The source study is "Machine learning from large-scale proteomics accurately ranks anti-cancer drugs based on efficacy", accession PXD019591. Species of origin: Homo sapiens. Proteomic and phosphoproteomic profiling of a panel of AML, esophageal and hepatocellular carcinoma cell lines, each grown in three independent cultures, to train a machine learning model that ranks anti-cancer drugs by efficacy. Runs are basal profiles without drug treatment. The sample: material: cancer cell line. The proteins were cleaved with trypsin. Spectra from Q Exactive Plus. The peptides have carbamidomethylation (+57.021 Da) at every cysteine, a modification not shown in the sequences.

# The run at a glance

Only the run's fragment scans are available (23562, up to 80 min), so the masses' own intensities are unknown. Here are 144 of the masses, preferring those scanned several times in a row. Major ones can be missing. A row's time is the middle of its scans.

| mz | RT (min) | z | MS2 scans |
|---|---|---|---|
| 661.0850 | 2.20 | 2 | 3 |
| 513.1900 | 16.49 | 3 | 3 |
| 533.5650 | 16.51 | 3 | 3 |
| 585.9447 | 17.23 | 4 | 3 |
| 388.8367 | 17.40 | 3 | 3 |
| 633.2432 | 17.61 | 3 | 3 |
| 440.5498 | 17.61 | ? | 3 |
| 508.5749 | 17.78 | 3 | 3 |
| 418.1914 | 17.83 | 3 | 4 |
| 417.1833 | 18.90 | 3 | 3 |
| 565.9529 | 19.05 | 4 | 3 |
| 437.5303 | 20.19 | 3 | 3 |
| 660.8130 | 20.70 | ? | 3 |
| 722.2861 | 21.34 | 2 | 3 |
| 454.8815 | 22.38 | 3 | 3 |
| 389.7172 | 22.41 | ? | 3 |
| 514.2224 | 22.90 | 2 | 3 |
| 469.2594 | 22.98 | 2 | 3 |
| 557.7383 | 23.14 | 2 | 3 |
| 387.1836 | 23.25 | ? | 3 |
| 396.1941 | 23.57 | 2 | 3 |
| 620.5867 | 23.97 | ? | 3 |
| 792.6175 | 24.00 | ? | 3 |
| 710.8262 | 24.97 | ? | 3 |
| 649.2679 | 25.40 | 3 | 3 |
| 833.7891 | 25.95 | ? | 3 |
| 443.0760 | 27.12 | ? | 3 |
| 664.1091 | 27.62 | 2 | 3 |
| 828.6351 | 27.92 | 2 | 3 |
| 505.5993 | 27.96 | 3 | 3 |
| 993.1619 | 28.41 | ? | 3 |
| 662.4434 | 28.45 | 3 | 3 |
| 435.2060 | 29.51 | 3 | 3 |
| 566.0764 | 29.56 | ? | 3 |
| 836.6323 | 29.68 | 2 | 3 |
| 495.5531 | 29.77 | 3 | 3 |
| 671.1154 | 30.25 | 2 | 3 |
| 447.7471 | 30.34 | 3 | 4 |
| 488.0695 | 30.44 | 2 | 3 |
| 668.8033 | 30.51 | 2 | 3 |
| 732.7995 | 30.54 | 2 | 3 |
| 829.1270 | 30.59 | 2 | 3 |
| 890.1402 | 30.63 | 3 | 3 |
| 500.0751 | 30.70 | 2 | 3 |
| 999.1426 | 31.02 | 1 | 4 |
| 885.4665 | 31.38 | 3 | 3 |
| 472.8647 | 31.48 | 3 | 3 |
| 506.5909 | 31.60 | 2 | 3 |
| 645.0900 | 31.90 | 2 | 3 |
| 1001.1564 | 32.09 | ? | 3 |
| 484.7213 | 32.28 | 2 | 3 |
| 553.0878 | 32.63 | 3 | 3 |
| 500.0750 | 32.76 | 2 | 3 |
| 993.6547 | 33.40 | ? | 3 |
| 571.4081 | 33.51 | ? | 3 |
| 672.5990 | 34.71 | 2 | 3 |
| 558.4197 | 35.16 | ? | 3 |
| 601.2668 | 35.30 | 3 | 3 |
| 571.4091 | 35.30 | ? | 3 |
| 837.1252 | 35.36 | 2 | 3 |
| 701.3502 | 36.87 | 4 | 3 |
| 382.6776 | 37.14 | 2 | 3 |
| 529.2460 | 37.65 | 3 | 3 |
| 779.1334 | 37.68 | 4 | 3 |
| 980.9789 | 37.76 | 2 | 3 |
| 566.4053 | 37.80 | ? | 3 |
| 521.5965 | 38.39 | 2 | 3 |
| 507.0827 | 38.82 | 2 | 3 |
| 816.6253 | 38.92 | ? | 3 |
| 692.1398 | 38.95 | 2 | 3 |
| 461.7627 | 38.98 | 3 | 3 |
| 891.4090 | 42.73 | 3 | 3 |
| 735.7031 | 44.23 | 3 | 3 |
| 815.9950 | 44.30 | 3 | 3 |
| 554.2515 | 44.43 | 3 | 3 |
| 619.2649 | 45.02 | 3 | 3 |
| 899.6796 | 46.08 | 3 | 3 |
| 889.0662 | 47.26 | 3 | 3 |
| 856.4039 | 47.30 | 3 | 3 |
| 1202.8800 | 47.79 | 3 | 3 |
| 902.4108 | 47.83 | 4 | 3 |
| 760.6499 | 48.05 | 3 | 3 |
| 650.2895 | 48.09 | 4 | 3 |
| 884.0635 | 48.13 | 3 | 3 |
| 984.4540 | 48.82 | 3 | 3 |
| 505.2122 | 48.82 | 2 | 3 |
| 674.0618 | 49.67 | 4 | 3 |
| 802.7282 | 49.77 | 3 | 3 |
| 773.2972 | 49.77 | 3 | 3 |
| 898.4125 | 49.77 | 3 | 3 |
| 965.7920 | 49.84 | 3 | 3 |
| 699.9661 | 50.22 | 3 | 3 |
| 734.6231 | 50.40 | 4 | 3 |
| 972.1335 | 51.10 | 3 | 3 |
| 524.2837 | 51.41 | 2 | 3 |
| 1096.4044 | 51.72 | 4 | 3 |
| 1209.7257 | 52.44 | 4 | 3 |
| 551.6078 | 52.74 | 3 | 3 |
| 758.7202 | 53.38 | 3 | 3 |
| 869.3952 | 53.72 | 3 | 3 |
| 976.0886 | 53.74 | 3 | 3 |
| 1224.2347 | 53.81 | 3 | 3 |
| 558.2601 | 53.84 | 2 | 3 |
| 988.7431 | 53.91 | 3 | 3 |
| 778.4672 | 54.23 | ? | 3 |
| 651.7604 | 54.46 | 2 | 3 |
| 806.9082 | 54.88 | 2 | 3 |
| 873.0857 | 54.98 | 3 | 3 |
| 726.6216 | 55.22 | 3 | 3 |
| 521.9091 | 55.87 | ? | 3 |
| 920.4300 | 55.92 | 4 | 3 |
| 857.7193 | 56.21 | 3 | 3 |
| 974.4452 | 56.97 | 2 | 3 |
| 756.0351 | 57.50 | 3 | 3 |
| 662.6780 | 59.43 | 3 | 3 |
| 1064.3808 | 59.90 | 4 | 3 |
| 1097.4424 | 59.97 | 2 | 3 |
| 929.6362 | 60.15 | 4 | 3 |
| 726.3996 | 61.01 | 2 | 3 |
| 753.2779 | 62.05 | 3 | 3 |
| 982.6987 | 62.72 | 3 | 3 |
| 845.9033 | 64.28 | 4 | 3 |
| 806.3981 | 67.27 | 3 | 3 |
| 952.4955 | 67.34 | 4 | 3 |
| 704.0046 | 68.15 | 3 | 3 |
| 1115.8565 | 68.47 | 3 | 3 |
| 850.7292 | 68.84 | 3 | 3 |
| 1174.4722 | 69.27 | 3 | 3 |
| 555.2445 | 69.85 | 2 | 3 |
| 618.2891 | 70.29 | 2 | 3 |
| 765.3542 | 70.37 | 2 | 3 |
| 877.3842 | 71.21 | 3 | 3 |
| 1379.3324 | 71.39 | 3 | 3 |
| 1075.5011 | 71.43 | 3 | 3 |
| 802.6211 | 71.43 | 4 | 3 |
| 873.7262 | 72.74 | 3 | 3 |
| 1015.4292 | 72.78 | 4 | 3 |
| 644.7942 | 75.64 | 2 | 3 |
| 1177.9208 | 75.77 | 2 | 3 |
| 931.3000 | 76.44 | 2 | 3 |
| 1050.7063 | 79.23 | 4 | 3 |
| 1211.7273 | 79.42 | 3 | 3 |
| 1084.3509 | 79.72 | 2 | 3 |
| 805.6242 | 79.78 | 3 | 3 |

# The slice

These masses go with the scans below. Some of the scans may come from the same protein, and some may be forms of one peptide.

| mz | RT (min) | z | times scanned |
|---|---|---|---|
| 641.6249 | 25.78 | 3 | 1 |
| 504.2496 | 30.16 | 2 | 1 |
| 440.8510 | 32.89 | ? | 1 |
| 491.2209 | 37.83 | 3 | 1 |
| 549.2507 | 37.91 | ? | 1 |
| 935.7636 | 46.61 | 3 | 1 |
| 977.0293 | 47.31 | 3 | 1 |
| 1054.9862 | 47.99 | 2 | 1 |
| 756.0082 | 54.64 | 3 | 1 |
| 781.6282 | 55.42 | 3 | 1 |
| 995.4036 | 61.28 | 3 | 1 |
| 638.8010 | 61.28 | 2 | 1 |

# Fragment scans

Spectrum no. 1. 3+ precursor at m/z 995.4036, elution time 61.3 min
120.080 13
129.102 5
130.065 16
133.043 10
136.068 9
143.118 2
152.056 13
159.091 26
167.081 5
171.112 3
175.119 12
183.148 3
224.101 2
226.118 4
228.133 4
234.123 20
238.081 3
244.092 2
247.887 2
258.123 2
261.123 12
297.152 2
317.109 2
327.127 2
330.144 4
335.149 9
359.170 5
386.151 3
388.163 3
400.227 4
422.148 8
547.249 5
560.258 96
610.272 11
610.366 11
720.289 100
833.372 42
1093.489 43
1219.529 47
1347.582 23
Likeliest peptide: NFCGSCLNETWAVQGS[Phospho]PYLCPQCR
Certainty: probable
Source protein: E3 ubiquitin/ISG15 ligase TRIM25 (TRIM25, Q14258)
Annotated peaks: 120.080 [immonium F] | 133.043 [immonium C(cam)] | 143.118 [int(AV-CO)] | 159.091 [immonium W] | 171.112 [int(AV)] | 175.119 [y1] | 226.118 [int(PQ)] | 228.133 [int(LN)] | 234.123 [a2] | 244.092 [int(NE)] | 258.123 [int(WA)] | 261.123 [int(PY)] | 335.149 [y2] | 359.170 [int(TWA)] | 386.151 [int(CPQ)] | 388.163 [int(CLN)] | 422.148 [b3] | 547.249 [y8(2+)] | 560.258 [y4] | 610.272 [y10-H3PO4(2+)] | 720.289 [y5] | 833.372 [y6] | 1093.489 [y8] | 1219.529 [y10-H3PO4] | 1347.582 [y11-H3PO4]

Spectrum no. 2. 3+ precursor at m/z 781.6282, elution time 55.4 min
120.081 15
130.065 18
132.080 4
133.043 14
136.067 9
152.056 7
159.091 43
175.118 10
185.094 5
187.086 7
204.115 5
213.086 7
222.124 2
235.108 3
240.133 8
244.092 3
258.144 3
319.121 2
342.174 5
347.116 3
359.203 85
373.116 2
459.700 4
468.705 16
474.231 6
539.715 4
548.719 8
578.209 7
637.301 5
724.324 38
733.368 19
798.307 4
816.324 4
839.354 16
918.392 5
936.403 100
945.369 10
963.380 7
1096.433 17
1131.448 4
Likeliest peptide: EKS[Phospho]MDQDFWCPDSYDPSR
Certainty: confident
Source protein: Junctional cadherin 5-associated protein (JCAD, Q9P266)
Annotated peaks: 120.081 [immonium F] | 133.043 [immonium C(cam)] | 159.091 [immonium W] | 175.118 [y1] | 185.094 [int(PS)] | 213.086 [int(PD)] | 240.133 [b2-H2O] | 244.092 [int(DQ)] | 258.144 [b2] | 319.121 [int(WC-CO)] | 342.174 [y3-NH3] | 347.116 [int(WC)] | 359.203 [y3] | 373.116 [int(CPD)] | 459.700 [y8-H2O(2+)] | 468.705 [y8(2+)] | 474.231 [y4] | 539.715 [y9-H2O(2+)] | 548.719 [y9(2+)] | 578.209 [int(PDSYD)] | 724.324 [y6] | 816.324 [b7-H3PO4] | 839.354 [y7] | 918.392 [y8-H2O] | 936.403 [y8] | 963.380 [b8-H3PO4] | 1096.433 [y9]

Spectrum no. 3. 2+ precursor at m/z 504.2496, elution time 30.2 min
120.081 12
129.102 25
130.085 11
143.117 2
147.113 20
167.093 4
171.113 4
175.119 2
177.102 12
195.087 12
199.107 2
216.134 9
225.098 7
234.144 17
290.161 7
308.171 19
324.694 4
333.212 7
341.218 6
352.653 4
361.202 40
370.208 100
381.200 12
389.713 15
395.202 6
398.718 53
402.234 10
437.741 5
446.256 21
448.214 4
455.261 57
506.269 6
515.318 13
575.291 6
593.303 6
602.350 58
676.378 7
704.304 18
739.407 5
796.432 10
Likeliest peptide: LGHSLS[Phospho]VSK
Certainty: confident
Source protein: Junctional cadherin 5-associated protein (JCAD, Q9P266)
Annotated peaks: 129.102 [y1-H2O] | 130.085 [y1-NH3] | 143.117 [a2] | 147.113 [y1] | 167.093 [int(GH-CO)] | 171.113 [b2] | 195.087 [int(GH)] | 216.134 [y2-H2O] | 225.098 [int(HS)] | 234.144 [y2] | 290.161 [b3-H2O] | 308.171 [b3] | 333.212 [y3] | 370.208 [y7-H3PO4(2+)] | 395.202 [b4] | 398.718 [y8-H3PO4(2+)] | 402.234 [y4-H3PO4] | 455.261 [prec-H3PO4(2+)] | 515.318 [y5-H3PO4] | 602.350 [y6-H3PO4] | 676.378 [b7-H3PO4] | 739.407 [y7-H3PO4] | 796.432 [y8-H3PO4]

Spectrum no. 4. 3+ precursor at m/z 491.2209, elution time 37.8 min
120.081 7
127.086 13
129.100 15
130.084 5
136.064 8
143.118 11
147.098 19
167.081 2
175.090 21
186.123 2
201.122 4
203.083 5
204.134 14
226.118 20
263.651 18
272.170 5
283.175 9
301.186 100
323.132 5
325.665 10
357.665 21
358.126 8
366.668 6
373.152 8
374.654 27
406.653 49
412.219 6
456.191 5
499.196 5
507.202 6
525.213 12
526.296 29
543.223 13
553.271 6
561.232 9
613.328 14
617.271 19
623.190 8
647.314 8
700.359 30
Likeliest peptide: AMS[Phospho]TTSISSPQPGK
Certainty: possible
Next best: AMSTTS[Phospho]ISSPQPGK, unlikely; AMST[Phospho]TSISSPQPGK, unlikely; AMSTT[Phospho]SISSPQPGK, unlikely
Source protein: Drebrin-like protein (DBNL, Q9UJU6)
Annotated peaks for the first candidate: 129.100 [y1-H2O] | 130.084 [y1-NH3] | 175.090 [a2] | 186.123 [y2-H2O] | 201.122 [int(SI)] | 203.083 [b2] | 204.134 [y2] | 226.118 [int(PQ)] | 263.651 [y5(2+)] | 283.175 [y3-H2O] | 301.186 [y3] | 373.152 [b4-H3PO4] | 412.219 [y4-NH3] | 526.296 [y5] | 561.232 [b6-H3PO4] | 613.328 [y6] | 700.359 [y7]

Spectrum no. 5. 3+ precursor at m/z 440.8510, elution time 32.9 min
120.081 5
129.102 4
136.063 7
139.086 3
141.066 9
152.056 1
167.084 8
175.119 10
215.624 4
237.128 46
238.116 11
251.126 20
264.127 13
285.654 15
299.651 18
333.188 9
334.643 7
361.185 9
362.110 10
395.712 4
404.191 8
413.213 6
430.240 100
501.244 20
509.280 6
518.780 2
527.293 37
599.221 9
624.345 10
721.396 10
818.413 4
Likeliest peptide: S[Phospho]APPS[Phospho]PPPPGTR
Certainty: confident
Source protein: G-protein-signaling modulator 3 (GPSM3, Q9Y4H4)
Annotated peaks: 141.066 [b2-H3PO4] | 175.119 [y1] | 215.624 [y4(2+)] | 238.116 [b3-H3PO4] | 333.188 [y3] | 362.110 [int(PPS[Phospho])] | 395.712 [y8-H3PO4(2+)] | 413.213 [y4-NH3] | 430.240 [y4] | 509.280 [y5-H2O] | 527.293 [y5] | 599.221 [b6-H3PO4] | 624.345 [y6] | 721.396 [y7]

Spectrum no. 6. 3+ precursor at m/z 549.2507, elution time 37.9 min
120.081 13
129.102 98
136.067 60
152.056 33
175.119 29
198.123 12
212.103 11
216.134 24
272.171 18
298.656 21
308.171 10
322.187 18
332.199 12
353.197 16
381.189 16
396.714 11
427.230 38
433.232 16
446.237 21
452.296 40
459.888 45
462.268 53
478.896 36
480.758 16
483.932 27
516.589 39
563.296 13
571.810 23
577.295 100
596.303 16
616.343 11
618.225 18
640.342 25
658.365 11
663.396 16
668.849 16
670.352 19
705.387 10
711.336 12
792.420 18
Likeliest peptide: LGHS[Phospho]LS[Phospho]VSKDSISR
Certainty: confident
Source protein: Junctional cadherin 5-associated protein (JCAD, Q9P266)
Annotated peaks: 175.119 [y1] | 308.171 [b3] | 353.197 [y6(2+)] | 396.714 [y7(2+)] | 462.268 [y4] | 480.758 [y9-H3PO4(2+)] | 516.589 [prec-H3PO4(3+)] | 577.295 [y5] | 705.387 [y6] | 792.420 [y7]

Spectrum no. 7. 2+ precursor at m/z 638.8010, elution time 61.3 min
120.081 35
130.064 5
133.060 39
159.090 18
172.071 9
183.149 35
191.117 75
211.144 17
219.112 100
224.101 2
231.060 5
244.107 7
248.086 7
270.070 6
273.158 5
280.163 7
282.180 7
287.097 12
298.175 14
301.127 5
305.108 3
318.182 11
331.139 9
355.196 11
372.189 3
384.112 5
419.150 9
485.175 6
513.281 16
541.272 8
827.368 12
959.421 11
Likeliest peptide: none found

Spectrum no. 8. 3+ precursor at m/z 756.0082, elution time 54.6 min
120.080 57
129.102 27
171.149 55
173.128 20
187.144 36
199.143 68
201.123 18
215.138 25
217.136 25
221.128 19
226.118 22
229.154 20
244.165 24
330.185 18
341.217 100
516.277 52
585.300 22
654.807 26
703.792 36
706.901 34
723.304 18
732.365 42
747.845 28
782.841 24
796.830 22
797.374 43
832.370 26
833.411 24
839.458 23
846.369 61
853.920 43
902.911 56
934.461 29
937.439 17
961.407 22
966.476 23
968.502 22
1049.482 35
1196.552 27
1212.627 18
Likeliest peptide: LSSESHHGGS[Phospho]PIHWVLPAGMS
Certainty: possible
Next best: LSS[Phospho]ESHHGGSPIHWVLPAGMS, unlikely; LSSES[Phospho]HHGGSPIHWVLPAGMS, unlikely
Source protein: YTH domain-containing protein 1 (YTHDC1, Q96MU7)
Annotated peaks for the first candidate: 173.128 [a2] | 201.123 [b2] | 226.118 [int(PAG)] | 654.807 [b13-H3PO4(2+)] | 703.792 [b13(2+)] | 747.845 [b14-H3PO4(2+)] | 796.830 [b14(2+)] | 797.374 [b15-H3PO4(2+)] | 846.369 [b15(2+)] | 853.920 [b16-H3PO4(2+)] | 902.911 [b16(2+)] | 961.407 [b10-H3PO4] | 966.476 [b19-H3PO4(2+)]

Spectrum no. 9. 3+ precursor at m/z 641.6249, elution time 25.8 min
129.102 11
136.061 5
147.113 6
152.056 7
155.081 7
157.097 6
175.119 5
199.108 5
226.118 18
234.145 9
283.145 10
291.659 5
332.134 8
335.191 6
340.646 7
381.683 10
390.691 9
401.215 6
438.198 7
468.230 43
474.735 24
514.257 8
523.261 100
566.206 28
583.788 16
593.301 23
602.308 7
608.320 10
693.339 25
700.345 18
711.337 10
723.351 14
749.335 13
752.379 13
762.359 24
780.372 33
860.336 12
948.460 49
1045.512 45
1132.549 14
Likeliest peptide: S[Phospho]RQNPQSPPQDSSVTSK
Certainty: confident
Source protein: Protein deacetylase HDAC6 (HDAC6, Q9UBN7)
Annotated peaks: 129.102 [y1-H2O] | 147.113 [y1] | 226.118 [int(PQ)] | 234.145 [y2] | 283.145 [b5-H3PO4(2+)] | 332.134 [b5(2+)] | 335.191 [y3] | 390.691 [b7-H3PO4(2+)] | 438.198 [int(PPQD)] | 468.230 [b4-H3PO4] | 474.735 [y9(2+)] | 514.257 [y10-H2O(2+)] | 523.261 [y10(2+)] | 566.206 [b4] | 608.320 [y6] | 693.339 [b6-H3PO4] | 723.351 [y7] | 780.372 [b7-H3PO4] | 860.336 [b7-H2O] | 948.460 [y9] | 1045.512 [y10] | 1132.549 [y11]

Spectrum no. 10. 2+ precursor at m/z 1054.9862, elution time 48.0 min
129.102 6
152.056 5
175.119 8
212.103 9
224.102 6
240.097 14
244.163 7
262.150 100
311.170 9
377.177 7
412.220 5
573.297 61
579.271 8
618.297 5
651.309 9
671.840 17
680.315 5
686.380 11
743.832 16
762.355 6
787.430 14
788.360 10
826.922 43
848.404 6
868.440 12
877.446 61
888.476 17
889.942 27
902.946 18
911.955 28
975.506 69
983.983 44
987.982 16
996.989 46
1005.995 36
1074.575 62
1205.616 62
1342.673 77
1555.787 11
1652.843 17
Likeliest peptide: STS[Phospho]TPNVHMVSTTLPVDSR
Certainty: possible
Next best: STST[Phospho]PNVHMVSTTLPVDSR, possible; S[Phospho]TSTPNVHMVSTTLPVDSR, unlikely
Source protein: RAF proto-oncogene serine/threonine-protein kinase (RAF1, P04049)
Annotated peaks for the first candidate: 175.119 [y1] | 212.103 [int(PN)] | 262.150 [y2] | 311.170 [int(PNV)] | 377.177 [y3] | 412.220 [int(TPNV)] | 573.297 [y5] | 579.271 [int(PNVHM)] | 671.840 [y12(2+)] | 686.380 [y6] | 787.430 [y7] | 826.922 [y15(2+)] | 868.440 [y16-H2O(2+)] | 877.446 [y16(2+)] | 888.476 [y8] | 911.955 [y17-H3PO4(2+)] | 975.506 [y9] | 1005.995 [prec-H3PO4(2+)] | 1074.575 [y10] | 1205.616 [y11] | 1342.673 [y12] | 1555.787 [y14] | 1652.843 [y15]

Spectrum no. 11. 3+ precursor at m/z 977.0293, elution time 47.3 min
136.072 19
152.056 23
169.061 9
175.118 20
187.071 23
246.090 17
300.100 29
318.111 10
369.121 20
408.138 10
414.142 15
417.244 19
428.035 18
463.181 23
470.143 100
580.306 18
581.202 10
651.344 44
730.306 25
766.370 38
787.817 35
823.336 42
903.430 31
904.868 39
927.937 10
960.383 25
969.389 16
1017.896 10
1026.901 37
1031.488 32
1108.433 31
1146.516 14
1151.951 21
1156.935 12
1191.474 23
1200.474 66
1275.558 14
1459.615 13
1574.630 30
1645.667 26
Likeliest peptide: EGMNPSYDEYADS[Phospho]DEDQHDAYLER
Certainty: confident
Source protein: FACT complex subunit SSRP1 (SSRP1, Q08945)
Annotated peaks: 169.061 [b2-H2O] | 175.118 [y1] | 187.071 [b2] | 246.090 [int(MN)] | 300.100 [b3-H2O] | 318.111 [b3] | 408.138 [int(YDE)] | 414.142 [b4-H2O] | 417.244 [y3] | 463.181 [int(PSYD)] | 580.306 [y4] | 651.344 [y5] | 730.306 [y12-H3PO4(2+)] | 766.370 [y6] | 787.817 [y13-H3PO4(2+)] | 823.336 [y14-H3PO4(2+)] | 903.430 [y7] | 904.868 [y15-H3PO4(2+)] | 969.389 [y16-H3PO4(2+)] | 1026.901 [y17-H3PO4(2+)] | 1031.488 [y8] | 1108.433 [y18-H3PO4(2+)] | 1146.516 [y9] | 1151.951 [y19-H3PO4(2+)] | 1200.474 [y20-H3PO4(2+)] | 1275.558 [y10] | 1459.615 [y12-H3PO4] | 1574.630 [y13-H3PO4] | 1645.667 [y14-H3PO4]

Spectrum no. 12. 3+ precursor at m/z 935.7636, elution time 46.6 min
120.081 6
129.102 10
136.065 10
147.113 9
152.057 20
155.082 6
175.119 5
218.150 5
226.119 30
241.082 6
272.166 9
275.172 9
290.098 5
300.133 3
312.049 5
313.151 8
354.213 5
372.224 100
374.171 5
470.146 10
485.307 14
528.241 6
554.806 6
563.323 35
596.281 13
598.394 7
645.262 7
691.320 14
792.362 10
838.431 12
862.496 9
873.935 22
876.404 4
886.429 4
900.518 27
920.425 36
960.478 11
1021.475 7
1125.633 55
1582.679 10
Likeliest peptide: YRDQQTQTS[Phospho]FSEEPQSSQLLPGAK
Certainty: possible
Next best: YRDQQTQTSFS[Phospho]EEPQSSQLLPGAK, possible
Source protein: Junctional cadherin 5-associated protein (JCAD, Q9P266)
Annotated peaks for the first candidate: 120.081 [immonium F] | 129.102 [y1-H2O] | 147.113 [y1] | 155.082 [int(PG)] | 218.150 [y2] | 226.119 [int(PQ)] | 275.172 [y3] | 313.151 [int(PQS)] | 354.213 [y4-H2O] | 372.224 [y4] | 485.307 [y5] | 528.241 [int(PQSSQ)] | 554.806 [y11-NH3(2+)] | 563.323 [y11(2+)] | 598.394 [y6] | 691.320 [b5] | 792.362 [b6] | 900.518 [y9] | 920.425 [b7] | 1021.475 [b8] | 1125.633 [y11] | 1582.679 [b13-H3PO4]

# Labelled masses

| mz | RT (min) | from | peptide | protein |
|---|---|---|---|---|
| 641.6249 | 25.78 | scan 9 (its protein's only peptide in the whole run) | S[Phospho]RQNPQSPPQDSSVTSK | HDAC6 (rests on one peptide) |
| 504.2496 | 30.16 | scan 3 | LGHSLS[Phospho]VSK | JCAD |
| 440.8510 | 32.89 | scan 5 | S[Phospho]APPS[Phospho]PPPPGTR | GPSM3 |
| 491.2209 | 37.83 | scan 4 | AMS[Phospho]TTSISSPQPGK (site uncertain) | DBNL |
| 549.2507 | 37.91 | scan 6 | LGHS[Phospho]LS[Phospho]VSKDSISR | JCAD |
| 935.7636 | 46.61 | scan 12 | YRDQQTQTS[Phospho]FSEEPQSSQLLPGAK (site uncertain) | JCAD |
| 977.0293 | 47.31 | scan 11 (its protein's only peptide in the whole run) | EGMNPSYDEYADS[Phospho]DEDQHDAYLER | SSRP1 (rests on one peptide) |
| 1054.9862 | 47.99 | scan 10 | STS[Phospho]TPNVHMVSTTLPVDSR (site uncertain) | RAF1 |
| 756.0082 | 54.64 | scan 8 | LSSESHHGGS[Phospho]PIHWVLPAGMS (site uncertain) | YTHDC1 |
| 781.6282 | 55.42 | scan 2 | EKS[Phospho]MDQDFWCPDSYDPSR | JCAD |
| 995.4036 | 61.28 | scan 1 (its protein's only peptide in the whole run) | NFCGSCLNETWAVQGS[Phospho]PYLCPQCR | TRIM25 (rests on one peptide) |
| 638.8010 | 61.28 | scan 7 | unknown | - |

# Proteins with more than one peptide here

- Scans 2, 3, 6 and 12: 4 peptides of Junctional cadherin 5-associated protein (JCAD, Q9P266). These scans cover residues 686-709, 1314-1327 and 1338-1355 of its 1359 residues.